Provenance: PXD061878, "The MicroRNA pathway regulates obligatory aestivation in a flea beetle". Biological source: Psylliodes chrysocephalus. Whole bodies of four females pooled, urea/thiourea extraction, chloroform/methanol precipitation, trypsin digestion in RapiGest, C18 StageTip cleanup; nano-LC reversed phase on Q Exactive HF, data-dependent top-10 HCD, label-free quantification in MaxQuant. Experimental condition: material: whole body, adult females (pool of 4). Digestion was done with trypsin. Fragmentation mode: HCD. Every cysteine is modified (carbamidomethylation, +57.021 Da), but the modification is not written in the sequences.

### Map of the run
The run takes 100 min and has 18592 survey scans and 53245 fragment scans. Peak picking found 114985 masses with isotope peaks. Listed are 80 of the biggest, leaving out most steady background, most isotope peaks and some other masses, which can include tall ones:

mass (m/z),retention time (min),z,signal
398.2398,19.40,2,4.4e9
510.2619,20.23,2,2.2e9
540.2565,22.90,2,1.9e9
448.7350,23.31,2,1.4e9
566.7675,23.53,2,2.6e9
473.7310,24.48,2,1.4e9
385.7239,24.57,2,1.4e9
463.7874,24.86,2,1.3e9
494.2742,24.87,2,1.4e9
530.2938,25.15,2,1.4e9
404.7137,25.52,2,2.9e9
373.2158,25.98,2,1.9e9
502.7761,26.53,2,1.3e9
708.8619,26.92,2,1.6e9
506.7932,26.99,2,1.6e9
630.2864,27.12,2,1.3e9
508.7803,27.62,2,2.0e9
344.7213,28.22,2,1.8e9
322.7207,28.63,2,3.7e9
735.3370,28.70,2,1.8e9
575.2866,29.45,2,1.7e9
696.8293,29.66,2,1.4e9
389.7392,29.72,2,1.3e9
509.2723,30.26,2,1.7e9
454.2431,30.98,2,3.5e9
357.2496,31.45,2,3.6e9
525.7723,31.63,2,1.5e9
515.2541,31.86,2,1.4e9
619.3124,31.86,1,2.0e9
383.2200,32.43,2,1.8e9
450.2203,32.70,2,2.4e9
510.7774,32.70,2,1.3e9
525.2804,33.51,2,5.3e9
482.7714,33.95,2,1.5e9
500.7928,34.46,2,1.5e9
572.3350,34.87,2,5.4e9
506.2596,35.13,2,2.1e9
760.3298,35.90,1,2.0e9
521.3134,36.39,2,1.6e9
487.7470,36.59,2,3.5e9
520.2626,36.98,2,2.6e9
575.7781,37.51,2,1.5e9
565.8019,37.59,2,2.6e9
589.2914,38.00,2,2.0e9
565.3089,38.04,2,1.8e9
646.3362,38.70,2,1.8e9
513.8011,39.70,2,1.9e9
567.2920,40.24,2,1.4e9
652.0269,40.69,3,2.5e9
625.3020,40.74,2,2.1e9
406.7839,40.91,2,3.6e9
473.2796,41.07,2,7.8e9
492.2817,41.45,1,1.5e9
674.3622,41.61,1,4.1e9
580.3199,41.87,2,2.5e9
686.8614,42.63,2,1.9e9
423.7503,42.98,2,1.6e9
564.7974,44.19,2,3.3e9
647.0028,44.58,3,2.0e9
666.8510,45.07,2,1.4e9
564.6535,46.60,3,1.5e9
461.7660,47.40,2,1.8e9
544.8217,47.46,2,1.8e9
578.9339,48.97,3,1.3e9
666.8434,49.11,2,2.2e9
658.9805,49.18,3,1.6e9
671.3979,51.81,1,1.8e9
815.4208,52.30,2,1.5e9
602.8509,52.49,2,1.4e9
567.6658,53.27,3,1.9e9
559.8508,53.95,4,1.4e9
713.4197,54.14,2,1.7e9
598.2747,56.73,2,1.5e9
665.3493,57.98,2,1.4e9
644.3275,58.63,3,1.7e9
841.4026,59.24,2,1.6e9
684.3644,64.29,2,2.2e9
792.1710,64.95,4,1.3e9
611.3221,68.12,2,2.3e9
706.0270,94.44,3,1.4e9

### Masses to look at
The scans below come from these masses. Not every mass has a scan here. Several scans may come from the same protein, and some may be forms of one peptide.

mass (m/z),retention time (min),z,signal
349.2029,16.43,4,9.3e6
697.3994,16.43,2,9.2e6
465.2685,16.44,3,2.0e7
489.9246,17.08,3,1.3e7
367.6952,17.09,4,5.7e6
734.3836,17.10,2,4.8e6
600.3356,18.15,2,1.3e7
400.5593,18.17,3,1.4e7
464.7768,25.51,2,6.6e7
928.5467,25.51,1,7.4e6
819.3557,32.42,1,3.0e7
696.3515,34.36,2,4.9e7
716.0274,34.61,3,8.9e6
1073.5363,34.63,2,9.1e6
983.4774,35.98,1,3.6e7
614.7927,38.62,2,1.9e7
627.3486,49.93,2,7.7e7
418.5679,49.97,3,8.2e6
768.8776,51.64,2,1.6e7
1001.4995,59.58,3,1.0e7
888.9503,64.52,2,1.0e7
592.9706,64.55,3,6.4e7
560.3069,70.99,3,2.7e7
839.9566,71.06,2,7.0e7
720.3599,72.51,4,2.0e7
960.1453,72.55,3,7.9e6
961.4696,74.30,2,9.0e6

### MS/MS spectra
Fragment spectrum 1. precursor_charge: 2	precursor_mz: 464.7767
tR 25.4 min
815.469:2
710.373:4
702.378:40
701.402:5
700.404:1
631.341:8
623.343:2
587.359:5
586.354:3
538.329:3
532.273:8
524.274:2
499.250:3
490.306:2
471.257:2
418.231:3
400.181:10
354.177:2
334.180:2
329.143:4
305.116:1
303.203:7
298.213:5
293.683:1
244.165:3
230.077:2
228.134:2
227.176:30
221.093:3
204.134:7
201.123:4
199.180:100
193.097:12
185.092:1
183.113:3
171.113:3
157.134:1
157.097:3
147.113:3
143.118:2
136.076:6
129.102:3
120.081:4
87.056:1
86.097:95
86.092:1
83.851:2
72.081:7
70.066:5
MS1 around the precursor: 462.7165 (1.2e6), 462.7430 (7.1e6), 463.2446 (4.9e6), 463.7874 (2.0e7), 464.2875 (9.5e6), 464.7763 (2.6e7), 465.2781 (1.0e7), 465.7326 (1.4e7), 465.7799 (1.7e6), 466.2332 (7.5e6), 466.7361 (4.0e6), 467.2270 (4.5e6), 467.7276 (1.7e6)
Fragment annotation:
72.08,Imm-V
86.10,Imm-L/I
87.06,Imm-N
129.10,y1-18
143.12,internal AV-28
147.11,y1
157.10,internal VG
171.11,internal AV
199.18,a2
204.13,y2
227.18,b2
230.08,internal ND
298.21,b3
303.20,y3
329.14,internal VND
400.18,internal AVND
418.23,y4
532.27,y5
631.34,y6
702.38,y7
815.47,y8
What it could be:
* LIAVNDVGK | 0.99
Source protein: non-specific serine/threonine protein kinase (PSYICH_LOCUS4557, A0A9P0CR31)

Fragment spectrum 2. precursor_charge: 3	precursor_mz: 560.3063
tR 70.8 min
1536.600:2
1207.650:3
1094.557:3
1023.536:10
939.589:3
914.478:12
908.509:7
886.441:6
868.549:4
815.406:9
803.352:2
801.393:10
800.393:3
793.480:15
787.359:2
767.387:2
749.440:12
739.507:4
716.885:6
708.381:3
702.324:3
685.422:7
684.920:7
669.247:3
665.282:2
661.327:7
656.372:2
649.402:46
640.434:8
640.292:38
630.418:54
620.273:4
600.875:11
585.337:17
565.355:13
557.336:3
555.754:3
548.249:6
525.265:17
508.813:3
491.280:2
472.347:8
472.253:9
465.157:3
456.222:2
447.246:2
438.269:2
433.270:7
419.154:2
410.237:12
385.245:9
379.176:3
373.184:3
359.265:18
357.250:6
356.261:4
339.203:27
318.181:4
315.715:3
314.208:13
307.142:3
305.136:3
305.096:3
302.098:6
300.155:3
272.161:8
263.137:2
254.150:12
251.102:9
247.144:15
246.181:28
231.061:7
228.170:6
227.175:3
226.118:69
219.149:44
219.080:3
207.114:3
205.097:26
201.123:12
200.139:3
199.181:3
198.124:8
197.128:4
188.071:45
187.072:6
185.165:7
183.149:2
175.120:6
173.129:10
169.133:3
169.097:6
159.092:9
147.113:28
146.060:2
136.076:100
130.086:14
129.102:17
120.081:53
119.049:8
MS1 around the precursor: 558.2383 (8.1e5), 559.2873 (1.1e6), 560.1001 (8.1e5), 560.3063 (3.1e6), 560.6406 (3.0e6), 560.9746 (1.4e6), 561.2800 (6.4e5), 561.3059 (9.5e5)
Fragment annotation:
120.08,Imm-F
129.10,y1-18
130.09,y1-17
136.08,Imm-Y
147.11,y1
173.13,internal SI-28
187.07,internal AD
198.12,internal PQ-28
199.18,internal II-28
201.12,internal SI
219.15,a2
226.12,internal PQ
227.18,internal II
228.17,y2-18
231.06,internal DD
246.18,y2
247.14,b2
254.15,internal ASI-18
272.16,internal ASI
300.16,internal LAD
302.10,internal ADD
314.21,internal SII
315.72,y6^2
339.20,internal PQL
359.27,y3
373.18,internal FPQ
385.25,internal ASII
410.24,internal PQLA
465.16,internal ADDY
472.25,b4
472.35,y4
525.27,internal PQLAD
585.34,b5
630.42,y6
640.29,internal PQLADD
656.37,b6
708.38,y13-17^2
716.89,y13^2
793.48,y7
886.44,b8
908.51,y8
1023.54,y9
1094.56,y10
1207.65,y11
What it could be:
* VFPQLADDYASIIVK | 0.99
Source protein: non-specific serine/threonine protein kinase (PSYICH_LOCUS4557, A0A9P0CR31)

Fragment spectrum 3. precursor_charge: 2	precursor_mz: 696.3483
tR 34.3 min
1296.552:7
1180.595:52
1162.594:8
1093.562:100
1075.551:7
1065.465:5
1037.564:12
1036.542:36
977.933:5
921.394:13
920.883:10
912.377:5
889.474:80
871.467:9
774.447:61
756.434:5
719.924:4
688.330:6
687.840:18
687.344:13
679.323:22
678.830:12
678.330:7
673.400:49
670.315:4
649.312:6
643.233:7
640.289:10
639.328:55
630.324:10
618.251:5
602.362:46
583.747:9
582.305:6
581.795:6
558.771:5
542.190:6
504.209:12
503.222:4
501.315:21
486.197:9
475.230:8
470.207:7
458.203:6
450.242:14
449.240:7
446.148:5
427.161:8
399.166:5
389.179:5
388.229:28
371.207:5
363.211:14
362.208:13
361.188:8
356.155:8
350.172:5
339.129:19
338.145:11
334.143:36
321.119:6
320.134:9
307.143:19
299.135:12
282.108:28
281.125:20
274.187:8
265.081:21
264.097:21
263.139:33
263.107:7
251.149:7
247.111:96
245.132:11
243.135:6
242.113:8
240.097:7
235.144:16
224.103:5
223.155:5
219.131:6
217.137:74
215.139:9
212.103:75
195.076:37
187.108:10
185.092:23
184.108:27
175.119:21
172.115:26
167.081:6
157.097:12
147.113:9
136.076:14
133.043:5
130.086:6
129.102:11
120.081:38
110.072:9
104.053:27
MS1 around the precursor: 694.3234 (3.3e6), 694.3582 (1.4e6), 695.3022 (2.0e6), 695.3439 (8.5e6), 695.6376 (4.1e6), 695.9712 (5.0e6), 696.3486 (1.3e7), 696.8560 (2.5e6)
Fragment annotation:
120.08,Imm-F
157.10,internal PS-28
167.08,internal PS-18
175.12,y1
184.11,a2
185.09,internal PS
195.08,b2-17
212.10,b2
215.14,internal TI
224.10,internal PSG-18
242.11,internal PSG
274.19,y2
281.13,b3-18
282.11,b3-17
299.14,b3
338.15,b4-18
339.13,b4-17
356.16,b4
371.21,y3-17
388.23,y3
389.18,internal PSGF
475.23,a5
486.20,b5-17
501.32,y4
503.22,b5
504.21,internal PSGFD
581.80,y11-18^2
602.36,y5
618.25,b6
630.32,y12-18^2
639.33,y12^2
673.40,y6
687.34,prec-18^2
687.84,prec-17^2
756.43,y7-18
774.45,y7
871.47,y8-18
889.47,y8
1036.54,y9
1075.55,y10-18
1093.56,y10
1162.59,y11-18
1180.60,y11
What it could be:
* NPSGFDTATINVR | 0.99
Source protein: non-specific serine/threonine protein kinase (PSYICH_LOCUS4557, A0A9P0CR31)

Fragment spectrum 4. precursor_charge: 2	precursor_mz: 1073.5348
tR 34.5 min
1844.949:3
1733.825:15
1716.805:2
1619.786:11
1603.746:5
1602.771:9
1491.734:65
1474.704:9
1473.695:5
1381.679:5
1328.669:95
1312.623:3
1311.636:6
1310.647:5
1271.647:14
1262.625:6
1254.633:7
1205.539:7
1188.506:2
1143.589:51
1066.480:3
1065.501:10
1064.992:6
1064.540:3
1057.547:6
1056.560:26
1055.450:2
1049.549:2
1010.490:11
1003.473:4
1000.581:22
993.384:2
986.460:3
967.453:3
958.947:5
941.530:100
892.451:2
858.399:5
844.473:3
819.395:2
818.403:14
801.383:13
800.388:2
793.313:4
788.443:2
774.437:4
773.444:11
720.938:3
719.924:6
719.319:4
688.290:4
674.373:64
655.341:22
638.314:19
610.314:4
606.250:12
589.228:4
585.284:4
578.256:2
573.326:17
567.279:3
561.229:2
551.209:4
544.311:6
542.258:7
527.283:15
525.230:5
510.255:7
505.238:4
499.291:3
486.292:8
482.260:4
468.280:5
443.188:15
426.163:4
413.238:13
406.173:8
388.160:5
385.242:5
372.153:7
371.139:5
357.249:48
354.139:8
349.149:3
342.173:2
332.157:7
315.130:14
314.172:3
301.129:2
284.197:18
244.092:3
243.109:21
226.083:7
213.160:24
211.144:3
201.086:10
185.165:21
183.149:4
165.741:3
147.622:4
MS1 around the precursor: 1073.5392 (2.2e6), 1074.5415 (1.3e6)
Fragment annotation:
183.15,internal PI-28
185.17,a2
201.09,internal AE
211.14,internal PI
213.16,b2
226.08,internal EN-18
243.11,internal NQ
244.09,internal EN
284.20,b3
314.17,internal IAE
315.13,internal AEN
349.15,internal QYG
354.14,internal ENQ-18
357.25,y3
372.15,internal ENQ
385.24,a4
406.17,internal NQY
413.24,b4
443.19,internal AENQ
468.28,y4-18
486.29,y4
499.29,a5
510.26,b5-17
527.28,b5
573.33,y5
585.28,internal PAVTSE
638.31,b6-17
655.34,b6
674.37,y6
773.44,y7
800.39,b7-18
801.38,b7-17
818.40,b7
844.47,y8
858.40,b8-17
941.53,y9
958.95,y18-17^2
967.45,y18^2
986.46,b9-17
1056.56,y10
1064.54,prec-18^2
1143.59,y11
1188.51,b11-17
1205.54,b11
1254.63,y12-17
1271.65,y12
1310.65,y13-18
1311.64,y13-17
1328.67,y13
1474.70,y14-17
1491.73,y14
1602.77,y15-17
1619.79,y15
1716.81,y16-17
1733.83,y16
What it could be:
* VIAENQYGQSDPAVTSEPIK | 0.99
Source protein: non-specific serine/threonine protein kinase (PSYICH_LOCUS4557, A0A9P0CR31)

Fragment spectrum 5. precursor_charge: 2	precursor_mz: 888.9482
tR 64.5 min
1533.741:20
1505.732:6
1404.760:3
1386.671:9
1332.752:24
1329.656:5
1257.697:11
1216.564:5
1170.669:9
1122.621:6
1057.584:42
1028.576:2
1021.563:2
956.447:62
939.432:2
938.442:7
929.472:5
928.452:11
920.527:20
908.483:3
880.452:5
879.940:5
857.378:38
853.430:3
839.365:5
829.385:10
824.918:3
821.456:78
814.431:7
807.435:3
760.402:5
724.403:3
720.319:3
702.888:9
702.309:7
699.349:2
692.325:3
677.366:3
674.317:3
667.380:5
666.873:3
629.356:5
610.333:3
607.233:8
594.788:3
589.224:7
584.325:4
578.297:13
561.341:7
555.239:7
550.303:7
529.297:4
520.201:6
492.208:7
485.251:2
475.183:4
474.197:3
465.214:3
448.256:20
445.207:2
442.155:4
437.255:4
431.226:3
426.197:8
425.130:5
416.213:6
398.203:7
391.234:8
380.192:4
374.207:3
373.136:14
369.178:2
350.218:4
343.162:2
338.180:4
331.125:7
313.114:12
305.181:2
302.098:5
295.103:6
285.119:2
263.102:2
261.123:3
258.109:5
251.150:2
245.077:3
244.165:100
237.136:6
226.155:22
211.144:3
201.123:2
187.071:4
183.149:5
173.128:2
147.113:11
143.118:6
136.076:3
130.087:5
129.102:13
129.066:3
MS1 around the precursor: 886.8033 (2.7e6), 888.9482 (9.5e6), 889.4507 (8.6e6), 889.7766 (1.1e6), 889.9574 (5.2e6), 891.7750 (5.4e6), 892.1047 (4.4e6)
Fragment annotation:
129.07,b2
129.10,y1-18
130.09,y1-17
136.08,Imm-Y
147.11,y1
173.13,internal SI-28
187.07,internal GE
201.12,internal SI
226.16,y2-18
237.14,internal HV
244.17,y2
245.08,internal ED
251.15,internal IH
258.11,b3
261.12,internal PY
263.10,internal DF
302.10,internal GED
338.18,internal SIH
350.22,internal IHV
373.14,b4
374.21,y3-17
391.23,y3
431.23,y4-17
448.26,y4
485.25,internal FSIH
492.21,a5
520.20,b5
529.30,y9^2
561.34,y5
578.30,internal PYIGF
589.22,b6-18
607.23,b6
629.36,y11^2
692.33,a7
702.31,b7-18
702.89,y12^2
720.32,b7
724.40,y6
760.40,y13^2
821.46,y7
824.92,y14^2
829.39,a8
839.37,b8-18
853.43,y15^2
857.38,b8
879.94,prec-18^2
920.53,y8
928.45,a9
938.44,b9-18
956.45,b9
1057.58,y9
1170.67,y10
1216.56,b11
1257.70,y11
1329.66,b12
1386.67,b13
1404.76,y12
1533.74,b14
What it could be:
* AGEDFSIHVPYIGFPK | 0.99
Source protein: non-specific serine/threonine protein kinase (PSYICH_LOCUS4557, A0A9P0CR31)

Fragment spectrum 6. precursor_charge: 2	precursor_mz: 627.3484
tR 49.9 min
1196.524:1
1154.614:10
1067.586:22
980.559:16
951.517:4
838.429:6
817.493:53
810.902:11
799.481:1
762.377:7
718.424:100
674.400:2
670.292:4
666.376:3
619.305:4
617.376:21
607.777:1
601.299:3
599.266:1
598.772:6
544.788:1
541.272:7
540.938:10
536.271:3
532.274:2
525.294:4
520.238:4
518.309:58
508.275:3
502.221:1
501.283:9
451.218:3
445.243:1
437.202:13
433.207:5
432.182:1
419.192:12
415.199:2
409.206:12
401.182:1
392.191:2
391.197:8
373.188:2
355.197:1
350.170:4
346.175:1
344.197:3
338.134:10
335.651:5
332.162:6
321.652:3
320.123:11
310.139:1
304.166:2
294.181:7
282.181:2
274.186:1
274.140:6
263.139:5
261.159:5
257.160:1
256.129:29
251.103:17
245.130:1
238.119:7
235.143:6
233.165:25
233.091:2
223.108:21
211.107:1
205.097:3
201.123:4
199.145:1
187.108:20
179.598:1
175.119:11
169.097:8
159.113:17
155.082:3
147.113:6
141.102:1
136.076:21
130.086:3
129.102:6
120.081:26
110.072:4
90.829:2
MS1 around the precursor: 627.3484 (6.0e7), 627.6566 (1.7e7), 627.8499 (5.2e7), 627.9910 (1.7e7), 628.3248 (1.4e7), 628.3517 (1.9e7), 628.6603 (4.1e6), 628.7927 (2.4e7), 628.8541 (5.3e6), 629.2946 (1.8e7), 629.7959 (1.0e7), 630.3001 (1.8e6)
Fragment annotation:
120.08,Imm-F
136.08,Imm-Y
159.11,a2
169.10,b2-18
175.12,y1
187.11,b2
201.12,internal VT
223.11,internal SY-28
233.09,internal SY-18
235.14,internal YV-28
245.13,internal PF
251.10,internal SY
256.13,b3-18
257.16,y2-17
263.14,internal YV
274.14,b3
274.19,y2
320.12,internal SSY-18
332.16,internal SYV-18
338.13,internal SSY
344.20,internal VPF
350.17,internal SYV
409.21,a4
419.19,b4-18
437.20,b4
445.24,internal TVPF
451.22,internal SYVT
501.28,y4-17
508.28,a5
518.31,y4
525.29,y9-18^2
536.27,b5
617.38,y5
619.31,b6-18
718.42,y6
799.48,y7-18
817.49,y7
980.56,y8
1067.59,y9
1154.61,y10
What it could be:
* VSSYVTVPFVR | 0.99
Source protein: non-specific serine/threonine protein kinase (PSYICH_LOCUS4557, A0A9P0CR31)

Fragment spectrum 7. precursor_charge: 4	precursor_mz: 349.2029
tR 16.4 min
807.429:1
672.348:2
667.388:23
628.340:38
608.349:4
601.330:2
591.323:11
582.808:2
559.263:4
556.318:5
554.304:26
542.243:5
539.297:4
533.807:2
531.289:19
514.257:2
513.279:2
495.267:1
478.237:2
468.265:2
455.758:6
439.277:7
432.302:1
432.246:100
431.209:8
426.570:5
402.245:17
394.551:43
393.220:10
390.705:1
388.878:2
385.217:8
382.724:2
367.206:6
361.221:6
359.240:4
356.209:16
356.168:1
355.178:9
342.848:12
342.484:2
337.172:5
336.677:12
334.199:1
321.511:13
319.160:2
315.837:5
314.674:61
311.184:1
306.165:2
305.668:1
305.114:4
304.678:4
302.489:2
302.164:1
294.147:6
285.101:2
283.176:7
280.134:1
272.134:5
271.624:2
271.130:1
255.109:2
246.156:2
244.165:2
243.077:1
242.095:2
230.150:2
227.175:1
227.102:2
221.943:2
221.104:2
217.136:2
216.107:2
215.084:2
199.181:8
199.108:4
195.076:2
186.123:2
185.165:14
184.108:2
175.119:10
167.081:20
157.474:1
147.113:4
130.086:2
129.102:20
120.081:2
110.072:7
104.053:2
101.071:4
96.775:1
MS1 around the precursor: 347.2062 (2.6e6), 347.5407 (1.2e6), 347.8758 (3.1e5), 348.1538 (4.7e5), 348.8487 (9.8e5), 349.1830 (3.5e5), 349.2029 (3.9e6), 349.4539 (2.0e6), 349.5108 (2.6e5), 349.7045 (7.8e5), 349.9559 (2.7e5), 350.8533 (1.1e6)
Fragment annotation:
175.12,y1
185.17,a2
186.12,internal GK
199.11,internal PE-28
227.10,internal PE
272.13,internal DR
283.18,internal PGK
305.67,y5-18^2
306.17,y5-17^2
311.18,internal RPG
314.67,y5^2
356.21,y9^3
385.22,y3-17
394.55,y10^3
402.25,y3
432.25,y11^3
439.28,internal RPGK
455.76,y8^2
513.28,y4-18
514.26,y4-17
531.29,y4
533.81,y9^2
582.81,y10-17^2
591.32,y10^2
628.34,y5
What it could be:
* VLDRPGKPENLR | 0.99
Source protein: non-specific serine/threonine protein kinase (PSYICH_LOCUS4557, A0A9P0CR31)

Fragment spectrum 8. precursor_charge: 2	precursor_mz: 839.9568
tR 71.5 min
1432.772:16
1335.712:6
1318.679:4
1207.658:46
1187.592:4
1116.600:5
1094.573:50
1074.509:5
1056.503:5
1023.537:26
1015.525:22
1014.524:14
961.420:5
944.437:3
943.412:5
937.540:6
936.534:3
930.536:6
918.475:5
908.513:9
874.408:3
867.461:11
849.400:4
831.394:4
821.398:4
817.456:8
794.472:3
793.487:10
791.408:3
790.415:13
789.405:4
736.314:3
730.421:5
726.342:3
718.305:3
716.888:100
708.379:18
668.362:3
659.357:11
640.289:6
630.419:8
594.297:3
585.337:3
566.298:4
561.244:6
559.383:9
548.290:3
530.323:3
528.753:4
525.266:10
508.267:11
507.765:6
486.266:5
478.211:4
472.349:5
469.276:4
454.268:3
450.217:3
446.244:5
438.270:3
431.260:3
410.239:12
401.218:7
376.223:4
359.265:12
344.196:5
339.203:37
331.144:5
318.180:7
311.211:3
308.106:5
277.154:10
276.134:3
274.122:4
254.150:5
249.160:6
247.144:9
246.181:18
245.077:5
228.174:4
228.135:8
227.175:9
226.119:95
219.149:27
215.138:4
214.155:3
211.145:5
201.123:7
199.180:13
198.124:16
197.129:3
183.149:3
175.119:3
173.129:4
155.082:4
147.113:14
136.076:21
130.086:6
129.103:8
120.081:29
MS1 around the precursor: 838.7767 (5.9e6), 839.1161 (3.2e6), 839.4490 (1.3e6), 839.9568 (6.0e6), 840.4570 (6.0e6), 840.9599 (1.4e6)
The same neutral mass as scan 2, in a different charge state. Recurring here: scan 2's y4, y6, y7, y8, y9, y10, y11 and y13^2.
Fragment annotation:
120.08,Imm-F
129.10,y1-18
130.09,y1-17
136.08,Imm-Y
147.11,y1
173.13,internal SI-28
198.12,internal PQ-28
199.18,internal II-28
201.12,internal SI
219.15,a2
226.12,internal PQ
227.18,internal II
246.18,y2
247.14,b2
339.20,internal PQL
344.20,b3
359.27,y3
410.24,internal PQLA
446.24,y8-17^2
472.35,y4
525.27,internal PQLAD
559.38,y5
585.34,b5
630.42,y6
640.29,internal PQLADD
659.36,y12-18^2
668.36,y12^2
708.38,y13-17^2
716.89,y13^2
790.42,y14^2
793.49,y7
908.51,y8
1023.54,y9
1094.57,y10
1207.66,y11
1318.68,y12-17
1335.71,y12
1432.77,y13
What it could be:
* VFPQLADDYASIIVK | 0.99
Source protein: non-specific serine/threonine protein kinase (PSYICH_LOCUS4557, A0A9P0CR31)

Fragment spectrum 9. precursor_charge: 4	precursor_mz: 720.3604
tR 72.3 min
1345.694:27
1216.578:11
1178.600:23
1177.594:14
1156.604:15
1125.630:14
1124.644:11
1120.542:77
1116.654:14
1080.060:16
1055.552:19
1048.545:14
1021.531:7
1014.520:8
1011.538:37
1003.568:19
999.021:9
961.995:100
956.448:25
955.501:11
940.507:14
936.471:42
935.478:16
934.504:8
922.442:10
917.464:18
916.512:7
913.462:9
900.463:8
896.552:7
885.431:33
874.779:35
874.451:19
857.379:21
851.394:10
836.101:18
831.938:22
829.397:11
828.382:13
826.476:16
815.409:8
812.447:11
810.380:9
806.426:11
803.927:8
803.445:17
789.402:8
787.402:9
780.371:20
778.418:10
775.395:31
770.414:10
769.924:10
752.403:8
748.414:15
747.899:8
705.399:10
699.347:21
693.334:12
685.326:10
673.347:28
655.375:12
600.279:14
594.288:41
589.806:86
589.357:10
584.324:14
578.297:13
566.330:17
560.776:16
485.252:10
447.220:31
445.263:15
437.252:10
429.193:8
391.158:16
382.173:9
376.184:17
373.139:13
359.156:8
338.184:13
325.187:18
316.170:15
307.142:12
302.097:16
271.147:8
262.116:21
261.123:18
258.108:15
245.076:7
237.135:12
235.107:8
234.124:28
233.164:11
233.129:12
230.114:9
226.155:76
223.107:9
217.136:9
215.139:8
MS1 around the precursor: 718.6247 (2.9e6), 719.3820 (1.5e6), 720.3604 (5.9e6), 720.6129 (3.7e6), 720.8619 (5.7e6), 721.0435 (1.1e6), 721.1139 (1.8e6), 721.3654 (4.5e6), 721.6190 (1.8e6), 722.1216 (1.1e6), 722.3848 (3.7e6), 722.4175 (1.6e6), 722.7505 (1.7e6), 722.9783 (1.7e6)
Relative to scan 5, the neutral mass is about 1101.53 Da heavier. The peaks in common include scan 5's b3, b4, b8, b9 and b11. Shifted by that mass, divided by the ion's charge: that scan's y2 to 1345.69 (y12 here), y9^2 to 1080.06 (y19^2 here).
Fragment annotation:
226.16,internal PK
230.11,a3
233.13,internal PY-28
235.11,internal FS
237.14,internal HV
245.08,internal ED
258.11,b3
261.12,internal PY
302.10,internal GED
338.18,internal SIH
359.16,y3-17
373.14,b4
376.18,y3
382.17,y6-17^2
429.19,b8^2
437.25,internal SIHV
447.22,y4
485.25,internal FSIH
560.78,y10^2
566.33,internal PKPTAA
578.30,internal PYIGF
594.29,y5
673.35,y12^2
775.40,y14^2
780.37,y6
831.94,y15^2
836.10,y22^3
851.39,y7
857.38,b8
874.45,y23^3
874.78,y23^3+i
913.46,y16^2
917.46,y24^3
922.44,y8
936.47,y25^3
956.45,b9
962.00,y17^2
1011.54,y18^2
1014.52,b19^2
1080.06,y19^2
1120.54,y10
1216.58,b11
1345.69,y12
What it could be:
* AGEDFSIHVPYIGFPKPTAAWFANDK | 0.99
Source protein: non-specific serine/threonine protein kinase (PSYICH_LOCUS4557, A0A9P0CR31)

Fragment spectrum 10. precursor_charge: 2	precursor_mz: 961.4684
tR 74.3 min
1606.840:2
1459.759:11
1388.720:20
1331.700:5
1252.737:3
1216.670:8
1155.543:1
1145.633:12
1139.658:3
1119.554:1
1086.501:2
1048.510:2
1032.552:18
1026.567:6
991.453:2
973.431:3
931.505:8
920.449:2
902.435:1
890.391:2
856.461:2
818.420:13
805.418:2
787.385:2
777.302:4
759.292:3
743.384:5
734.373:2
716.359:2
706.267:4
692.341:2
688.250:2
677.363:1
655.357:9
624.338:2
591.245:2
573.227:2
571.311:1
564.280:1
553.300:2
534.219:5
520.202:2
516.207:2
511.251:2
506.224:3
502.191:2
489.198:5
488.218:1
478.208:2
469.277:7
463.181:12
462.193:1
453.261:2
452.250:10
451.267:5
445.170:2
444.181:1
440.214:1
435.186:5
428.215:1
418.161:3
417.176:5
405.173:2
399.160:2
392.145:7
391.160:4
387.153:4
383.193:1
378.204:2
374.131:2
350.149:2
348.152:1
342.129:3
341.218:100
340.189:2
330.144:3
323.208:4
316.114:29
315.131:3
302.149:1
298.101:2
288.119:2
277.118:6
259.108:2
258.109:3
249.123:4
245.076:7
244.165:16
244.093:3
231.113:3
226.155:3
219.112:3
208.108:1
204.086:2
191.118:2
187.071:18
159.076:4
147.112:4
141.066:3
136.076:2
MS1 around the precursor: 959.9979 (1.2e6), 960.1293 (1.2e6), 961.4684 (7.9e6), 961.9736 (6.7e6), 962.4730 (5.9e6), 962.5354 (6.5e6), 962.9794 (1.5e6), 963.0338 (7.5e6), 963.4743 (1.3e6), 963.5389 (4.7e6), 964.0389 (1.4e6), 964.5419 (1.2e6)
Fragment annotation:
136.08,Imm-Y
147.11,y1
159.08,a2
187.07,b2
191.12,internal FA-28
219.11,internal FA
226.16,y2-18
244.09,internal AGD
244.17,y2
245.08,internal DE
249.12,internal EF-28
259.11,internal EF-18
277.12,internal EF
288.12,a3
298.10,b3-18
315.13,internal AGDA
316.11,b3
323.21,y3-18
330.14,internal EFA-18
341.22,y3
348.15,internal EFA
350.15,internal YW
378.20,internal TLY
391.16,internal FAGD
392.15,internal DEF
435.19,a4
445.17,b4-18
451.27,y4-18
452.25,y4-17
463.18,b4
469.28,y4
478.21,internal YWQ
506.22,a5
516.21,b5-18
534.22,b5
564.28,internal TLYW
573.23,b6-18
591.25,b6
655.36,y5
706.27,b7
759.29,b8-18
777.30,b8
818.42,y6
890.39,b9
931.51,y7
973.43,b10-18
1032.55,y8
1086.50,b11-18
1145.63,y9
1216.67,y10
1331.70,y11
1388.72,y12
1459.76,y13
1606.84,y14
What it could be:
* ADEFAGDALTLYWQPPK | 0.99
Source protein: non-specific serine/threonine protein kinase (PSYICH_LOCUS4557, A0A9P0CR31)

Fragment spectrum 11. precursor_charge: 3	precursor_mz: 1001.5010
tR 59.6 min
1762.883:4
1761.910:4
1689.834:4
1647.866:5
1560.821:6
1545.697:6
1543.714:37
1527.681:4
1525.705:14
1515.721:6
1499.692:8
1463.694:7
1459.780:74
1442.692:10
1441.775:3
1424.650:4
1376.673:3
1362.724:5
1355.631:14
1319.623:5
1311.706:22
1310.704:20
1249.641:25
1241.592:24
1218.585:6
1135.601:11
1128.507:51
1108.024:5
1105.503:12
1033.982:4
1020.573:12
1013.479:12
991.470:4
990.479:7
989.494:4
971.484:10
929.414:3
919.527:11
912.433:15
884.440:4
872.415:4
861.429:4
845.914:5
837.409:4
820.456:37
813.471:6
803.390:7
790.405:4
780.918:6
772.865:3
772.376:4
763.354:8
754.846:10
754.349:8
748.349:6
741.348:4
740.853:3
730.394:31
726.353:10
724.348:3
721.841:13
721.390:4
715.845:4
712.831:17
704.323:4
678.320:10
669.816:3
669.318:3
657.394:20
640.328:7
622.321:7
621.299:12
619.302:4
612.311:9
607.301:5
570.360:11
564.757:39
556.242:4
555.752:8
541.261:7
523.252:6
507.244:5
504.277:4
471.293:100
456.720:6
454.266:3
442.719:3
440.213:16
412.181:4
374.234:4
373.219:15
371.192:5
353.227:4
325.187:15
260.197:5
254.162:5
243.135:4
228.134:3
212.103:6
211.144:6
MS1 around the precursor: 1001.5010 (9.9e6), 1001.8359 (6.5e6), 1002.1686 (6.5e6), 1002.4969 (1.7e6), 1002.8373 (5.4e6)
Fragment annotation:
211.14,internal PI
212.10,internal PN
228.13,internal IN
254.16,b2
260.20,y2
325.19,internal PIN
353.23,b3
440.21,internal PIND
454.27,y4-17
456.72,b8^2
471.29,y4
507.24,b9^2
541.26,internal PINDT
555.75,b10-18^2
556.24,b10-17^2
564.76,b10^2
570.36,y5
612.31,b6
621.30,b11^2
640.33,internal PINDTV
657.39,y6
669.32,b12-18^2
669.82,b12-18^2+i
678.32,b12^2
712.83,b13-18^2
721.39,y13-18^2
721.84,b13^2
726.35,b7
730.39,y13^2
763.35,b14-18^2
780.92,y14^2
820.46,y7
884.44,a8
912.43,b8
919.53,y8
1013.48,b9
1020.57,y9
1033.98,b19-17^2
1128.51,b10
1135.60,y10
1241.59,b11
1249.64,y11
1355.63,b12
1362.72,y12
1424.65,b13-18
1441.78,y13-18
1459.78,y13
1515.72,a14
1525.71,b14-18
1543.71,b14
1560.82,y14
1647.87,y15
1761.91,y16
What it could be:
* RPVGSDNWTDINSTPINDTVYSVPNLK | 0.99
Source protein: non-specific serine/threonine protein kinase (PSYICH_LOCUS4557, A0A9P0CR31)

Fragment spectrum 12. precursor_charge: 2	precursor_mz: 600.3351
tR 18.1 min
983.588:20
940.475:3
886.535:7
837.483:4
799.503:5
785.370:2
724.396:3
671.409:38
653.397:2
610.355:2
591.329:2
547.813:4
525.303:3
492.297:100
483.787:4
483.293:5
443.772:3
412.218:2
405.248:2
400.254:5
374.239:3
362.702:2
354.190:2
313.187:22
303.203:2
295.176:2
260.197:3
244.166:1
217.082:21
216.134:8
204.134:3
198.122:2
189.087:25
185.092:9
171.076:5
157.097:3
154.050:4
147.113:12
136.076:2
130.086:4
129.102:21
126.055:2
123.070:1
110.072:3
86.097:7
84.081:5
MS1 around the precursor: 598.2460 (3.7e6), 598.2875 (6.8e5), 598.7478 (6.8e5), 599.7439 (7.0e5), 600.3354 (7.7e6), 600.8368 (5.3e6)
Fragment annotation:
84.08,Imm-K-17
86.10,Imm-L/I
129.10,y1-18
130.09,y1-17
147.11,y1
157.10,internal PS-28
185.09,internal PS
189.09,a2
198.12,internal SK-18
216.13,internal SK
217.08,b2
260.20,y2
295.18,internal PSK-18
313.19,internal PSK
374.24,y3
400.25,y7^2
412.22,internal PSIN
443.77,y8^2
483.29,y9-18^2
483.79,y9-17^2
492.30,y9^2
525.30,internal PSINI
547.81,y10-18^2
591.33,prec-18^2
610.36,internal PSKPSI
653.40,y6-18
671.41,y6
799.50,y7
886.54,y8
940.48,b9
983.59,y9
What it could be:
* SEPSKPSINIK | 0.99
Source protein: non-specific serine/threonine protein kinase (PSYICH_LOCUS4557, A0A9P0CR31)

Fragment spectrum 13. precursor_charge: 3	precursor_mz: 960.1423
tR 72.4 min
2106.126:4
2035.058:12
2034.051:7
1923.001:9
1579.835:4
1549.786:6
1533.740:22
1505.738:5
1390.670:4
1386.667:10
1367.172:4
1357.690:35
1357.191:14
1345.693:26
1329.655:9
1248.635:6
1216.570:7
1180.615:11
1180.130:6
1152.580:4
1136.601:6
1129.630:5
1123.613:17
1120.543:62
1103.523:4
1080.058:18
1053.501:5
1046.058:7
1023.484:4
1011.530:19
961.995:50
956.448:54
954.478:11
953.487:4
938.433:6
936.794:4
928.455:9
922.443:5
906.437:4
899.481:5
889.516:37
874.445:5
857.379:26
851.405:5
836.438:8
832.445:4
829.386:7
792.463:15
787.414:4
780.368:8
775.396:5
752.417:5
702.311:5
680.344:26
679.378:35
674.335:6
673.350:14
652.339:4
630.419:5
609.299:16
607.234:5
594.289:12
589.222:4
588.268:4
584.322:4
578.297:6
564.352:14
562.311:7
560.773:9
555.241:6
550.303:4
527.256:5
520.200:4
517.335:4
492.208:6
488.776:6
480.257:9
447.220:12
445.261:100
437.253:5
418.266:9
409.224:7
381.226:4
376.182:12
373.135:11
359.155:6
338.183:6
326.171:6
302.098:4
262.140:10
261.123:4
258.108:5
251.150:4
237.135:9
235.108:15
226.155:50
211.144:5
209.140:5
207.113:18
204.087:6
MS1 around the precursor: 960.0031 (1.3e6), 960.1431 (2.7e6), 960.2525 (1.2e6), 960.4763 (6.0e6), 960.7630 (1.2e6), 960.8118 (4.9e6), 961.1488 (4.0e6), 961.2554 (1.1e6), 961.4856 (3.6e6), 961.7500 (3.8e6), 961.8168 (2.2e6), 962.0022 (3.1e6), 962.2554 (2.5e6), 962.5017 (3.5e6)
The same neutral mass as scan 9, in a different charge state and at about the same time. The peaks in common include that scan's y10^2, y12, y12^2, y14^2, y17^2, y18^2, y19^2 and y23^3.
Fragment annotation:
207.11,internal FS-28
209.14,internal HV-28
226.16,internal PK
235.11,internal FS
237.14,internal HV
251.15,internal IH
258.11,b3
261.12,internal PY
262.14,y2
302.10,internal GED
338.18,internal SIH
359.16,y3-17
373.14,b4
376.18,y3
437.25,internal SIHV
447.22,y4
492.21,a5
520.20,b5
527.26,b10^2
560.77,y10^2
578.30,internal PYIGF
589.22,b6-18
594.29,y5
607.23,b6
673.35,y12^2
674.34,internal PTAAWF
702.31,b7-18
775.40,y14^2
780.37,y6
829.39,a8
851.41,y7
857.38,b8
874.45,y23^3
922.44,y8
928.46,a9
938.43,b9-18
953.49,y17-17^2
954.48,prec-17^3
956.45,b9
962.00,y17^2
1011.53,y18^2
1023.48,y9
1053.50,b10
1080.06,y19^2
1103.52,y10-17
1120.54,y10
1136.60,y20^2
1216.57,b11
1248.64,y11
1329.66,b12
1345.69,y12
1367.17,y24-17^2
1386.67,b13
1505.74,a14
1533.74,b14
1549.79,y14
What it could be:
* AGEDFSIHVPYIGFPKPTAAWFANDK | 0.99
Source protein: non-specific serine/threonine protein kinase (PSYICH_LOCUS4557, A0A9P0CR31)

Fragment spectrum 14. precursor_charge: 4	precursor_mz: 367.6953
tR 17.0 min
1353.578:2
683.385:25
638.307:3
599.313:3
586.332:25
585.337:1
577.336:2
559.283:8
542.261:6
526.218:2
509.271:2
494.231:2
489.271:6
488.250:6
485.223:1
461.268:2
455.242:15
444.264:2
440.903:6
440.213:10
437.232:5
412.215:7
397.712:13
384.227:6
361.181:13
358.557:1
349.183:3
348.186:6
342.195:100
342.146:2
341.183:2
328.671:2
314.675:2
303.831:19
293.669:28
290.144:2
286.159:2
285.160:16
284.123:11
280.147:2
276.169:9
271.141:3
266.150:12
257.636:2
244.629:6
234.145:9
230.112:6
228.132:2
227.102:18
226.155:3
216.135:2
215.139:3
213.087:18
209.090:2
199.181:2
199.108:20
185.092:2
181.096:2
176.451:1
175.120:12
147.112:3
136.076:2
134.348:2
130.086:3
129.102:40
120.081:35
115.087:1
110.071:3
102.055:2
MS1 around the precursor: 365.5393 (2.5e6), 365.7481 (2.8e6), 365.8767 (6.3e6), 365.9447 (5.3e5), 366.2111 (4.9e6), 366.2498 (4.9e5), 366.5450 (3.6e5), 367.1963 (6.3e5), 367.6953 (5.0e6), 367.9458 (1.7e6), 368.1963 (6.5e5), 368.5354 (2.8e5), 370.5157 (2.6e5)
Fragment annotation:
102.06,Imm-E
120.08,Imm-F
175.12,y1
181.10,y3^2
185.09,internal PD-28
199.11,internal PE-28
209.09,internal PE-18
213.09,internal PD
226.16,internal KP
227.10,internal PE
244.63,b4^2
271.14,b5-18^2
276.17,b2
280.15,b5^2
284.12,internal PDA
285.16,y5-17^2
290.14,y2
293.67,y5^2
303.83,y8^3
328.67,b6^2
341.18,internal KPD
342.20,y6^2
361.18,y3
397.71,y7-18^2
412.22,internal KPDA
440.90,y12^3
455.24,y8^2
488.25,b4
489.27,y4
509.27,internal PPKAD
542.26,b5-17
559.28,b5
586.33,y5
683.39,y6
What it could be:
* FKPDAPEPPKADR | 0.99
Source protein: non-specific serine/threonine protein kinase (PSYICH_LOCUS4557, A0A9P0CR31)

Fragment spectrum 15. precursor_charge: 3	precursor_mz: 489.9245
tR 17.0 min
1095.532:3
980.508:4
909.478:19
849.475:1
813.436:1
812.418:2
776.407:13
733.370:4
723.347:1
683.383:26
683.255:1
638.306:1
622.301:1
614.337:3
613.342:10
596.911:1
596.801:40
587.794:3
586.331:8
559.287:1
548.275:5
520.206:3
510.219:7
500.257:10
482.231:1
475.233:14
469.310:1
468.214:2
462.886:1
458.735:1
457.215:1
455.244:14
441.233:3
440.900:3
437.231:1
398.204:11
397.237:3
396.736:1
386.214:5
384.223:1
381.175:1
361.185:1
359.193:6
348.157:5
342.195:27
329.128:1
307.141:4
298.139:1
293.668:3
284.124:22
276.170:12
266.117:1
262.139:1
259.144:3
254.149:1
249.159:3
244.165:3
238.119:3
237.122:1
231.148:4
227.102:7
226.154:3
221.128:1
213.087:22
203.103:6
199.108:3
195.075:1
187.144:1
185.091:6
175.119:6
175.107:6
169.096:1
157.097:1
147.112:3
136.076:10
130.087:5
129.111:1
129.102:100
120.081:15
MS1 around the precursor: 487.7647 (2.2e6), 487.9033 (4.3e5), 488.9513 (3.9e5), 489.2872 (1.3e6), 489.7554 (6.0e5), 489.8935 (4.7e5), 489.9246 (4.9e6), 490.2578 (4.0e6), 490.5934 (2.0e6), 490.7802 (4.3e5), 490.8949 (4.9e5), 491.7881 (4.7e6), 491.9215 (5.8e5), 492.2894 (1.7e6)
The same neutral mass as scan 14, at another charge and at about the same time. Recurring here: scan 14's y1, y3, y5, y5^2, y6, y6^2, y8^2 and y12^3.
Fragment annotation:
120.08,Imm-F
175.12,y1
259.14,b2-17
276.17,b2
284.12,internal PDA
293.67,y5^2
298.14,internal APE
342.20,y6^2
361.19,y3
381.18,internal PDAP
398.20,y7-17^2
440.90,y12^3
441.23,y12^3+i
455.24,y8^2
510.22,internal PDAPE
548.28,y10^2
559.29,b5
586.33,y5
587.79,y11-18^2
596.80,y11^2
683.38,y6
812.42,y7
909.48,y8
980.51,y9
1095.53,y10
What it could be:
* FKPDAPEPPKADR | 0.99
Source protein: non-specific serine/threonine protein kinase (PSYICH_LOCUS4557, A0A9P0CR31)
Another precursor seems to contribute: M[Oxidation]EKDPQTFPACK (3+), giving y1 147.11, y2 307.14, y4 475.23, b4 520.21, y5 622.30, y6 723.35

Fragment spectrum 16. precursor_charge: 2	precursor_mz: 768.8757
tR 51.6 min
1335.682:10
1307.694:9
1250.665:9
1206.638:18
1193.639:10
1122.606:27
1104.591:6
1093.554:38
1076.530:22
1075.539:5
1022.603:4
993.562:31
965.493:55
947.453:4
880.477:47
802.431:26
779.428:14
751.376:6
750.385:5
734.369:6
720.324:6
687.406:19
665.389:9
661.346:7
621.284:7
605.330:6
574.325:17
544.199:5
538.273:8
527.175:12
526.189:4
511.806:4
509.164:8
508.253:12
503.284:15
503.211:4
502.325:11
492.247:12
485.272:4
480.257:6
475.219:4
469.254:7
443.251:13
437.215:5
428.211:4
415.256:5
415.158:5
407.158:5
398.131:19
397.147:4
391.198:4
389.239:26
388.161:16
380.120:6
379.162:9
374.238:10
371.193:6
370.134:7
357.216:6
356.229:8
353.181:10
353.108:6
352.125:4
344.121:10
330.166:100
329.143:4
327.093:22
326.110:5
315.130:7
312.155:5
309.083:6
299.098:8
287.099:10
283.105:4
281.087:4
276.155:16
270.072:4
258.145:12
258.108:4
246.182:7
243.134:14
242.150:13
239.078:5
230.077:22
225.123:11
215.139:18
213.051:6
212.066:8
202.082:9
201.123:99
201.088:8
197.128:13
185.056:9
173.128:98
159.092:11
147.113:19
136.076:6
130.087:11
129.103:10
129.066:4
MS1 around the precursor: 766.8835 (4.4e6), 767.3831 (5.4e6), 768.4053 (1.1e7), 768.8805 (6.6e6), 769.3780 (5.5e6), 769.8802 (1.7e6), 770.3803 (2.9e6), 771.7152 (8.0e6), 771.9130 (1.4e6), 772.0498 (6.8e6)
Fragment annotation:
129.10,y1-18
130.09,y1-17
136.08,Imm-Y
147.11,y1
202.08,a2
212.07,b2-18
213.05,b2-17
230.08,b2
258.11,internal GAE
258.15,y2-18
270.07,b3-17
276.16,y2
287.10,b3
315.13,internal GGAE
326.11,b4-18
327.09,b4-17
344.12,b4
371.19,internal GAEI
379.16,internal TNY
389.24,y3
391.20,internal NYI
397.15,b5-18
398.13,b5-17
415.16,b5
492.25,internal ITNY
502.33,y4
526.19,b6-18
527.18,b6-17
544.20,b6
665.39,y5
779.43,y6
880.48,y7
993.56,y8
1104.59,y9-18
1122.61,y9
1193.64,y10
1250.67,y11
1307.69,y12
What it could be:
* DNGGAEITNYIIEK | 0.90
Source protein: non-specific serine/threonine protein kinase (PSYICH_LOCUS4557, A0A9P0CR31)

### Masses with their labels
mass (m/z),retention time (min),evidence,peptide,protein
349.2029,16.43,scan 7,VLDRPGKPENLR,non-specific serine/threonine protein kinase (A0A9P0CR31)
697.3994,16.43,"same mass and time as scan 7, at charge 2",VLDRPGKPENLR,non-specific serine/threonine protein kinase (A0A9P0CR31)
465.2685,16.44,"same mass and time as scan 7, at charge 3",VLDRPGKPENLR,non-specific serine/threonine protein kinase (A0A9P0CR31)
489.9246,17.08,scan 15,FKPDAPEPPKADR,non-specific serine/threonine protein kinase (A0A9P0CR31)
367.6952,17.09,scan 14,FKPDAPEPPKADR,non-specific serine/threonine protein kinase (A0A9P0CR31)
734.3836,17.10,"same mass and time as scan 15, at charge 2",FKPDAPEPPKADR,non-specific serine/threonine protein kinase (A0A9P0CR31)
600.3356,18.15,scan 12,SEPSKPSINIK,non-specific serine/threonine protein kinase (A0A9P0CR31)
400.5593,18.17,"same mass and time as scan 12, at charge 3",SEPSKPSINIK,non-specific serine/threonine protein kinase (A0A9P0CR31)
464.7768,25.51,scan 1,LIAVNDVGK,non-specific serine/threonine protein kinase (A0A9P0CR31)
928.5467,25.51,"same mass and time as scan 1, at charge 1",LIAVNDVGK,non-specific serine/threonine protein kinase (A0A9P0CR31)
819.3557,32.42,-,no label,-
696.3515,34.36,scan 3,NPSGFDTATINVR,non-specific serine/threonine protein kinase (A0A9P0CR31)
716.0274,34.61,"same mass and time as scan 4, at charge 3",VIAENQYGQSDPAVTSEPIK,non-specific serine/threonine protein kinase (A0A9P0CR31)
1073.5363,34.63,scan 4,VIAENQYGQSDPAVTSEPIK,non-specific serine/threonine protein kinase (A0A9P0CR31)
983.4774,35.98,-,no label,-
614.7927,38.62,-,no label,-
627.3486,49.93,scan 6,VSSYVTVPFVR,non-specific serine/threonine protein kinase (A0A9P0CR31)
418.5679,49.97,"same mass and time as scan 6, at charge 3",VSSYVTVPFVR,non-specific serine/threonine protein kinase (A0A9P0CR31)
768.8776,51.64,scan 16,DNGGAEITNYIIEK,non-specific serine/threonine protein kinase (A0A9P0CR31)
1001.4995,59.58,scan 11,RPVGSDNWTDINSTPINDTVYSVPNLK,non-specific serine/threonine protein kinase (A0A9P0CR31)
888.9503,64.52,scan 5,AGEDFSIHVPYIGFPK,non-specific serine/threonine protein kinase (A0A9P0CR31)
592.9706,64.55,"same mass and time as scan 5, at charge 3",AGEDFSIHVPYIGFPK,non-specific serine/threonine protein kinase (A0A9P0CR31)
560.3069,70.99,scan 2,VFPQLADDYASIIVK,non-specific serine/threonine protein kinase (A0A9P0CR31)
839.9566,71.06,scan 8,VFPQLADDYASIIVK,non-specific serine/threonine protein kinase (A0A9P0CR31)
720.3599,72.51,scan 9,AGEDFSIHVPYIGFPKPTAAWFANDK,non-specific serine/threonine protein kinase (A0A9P0CR31)
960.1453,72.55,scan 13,AGEDFSIHVPYIGFPKPTAAWFANDK,non-specific serine/threonine protein kinase (A0A9P0CR31)
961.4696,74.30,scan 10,ADEFAGDALTLYWQPPK,non-specific serine/threonine protein kinase (A0A9P0CR31)

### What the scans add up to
- Scans 1, 2, 3, 4, 5, 6, 7, 8, 9, 10, 11, 12, 13, 14, 15 and 16: 13 peptides of non-specific serine/threonine protein kinase (PSYICH_LOCUS4557, A0A9P0CR31). These scans cover residues 6414-6426, 6455-6481, 6490-6509, 6531-6556, 6565-6579, 6595-6650, 6661-6671 and 6685-6704 of its 8904 residues.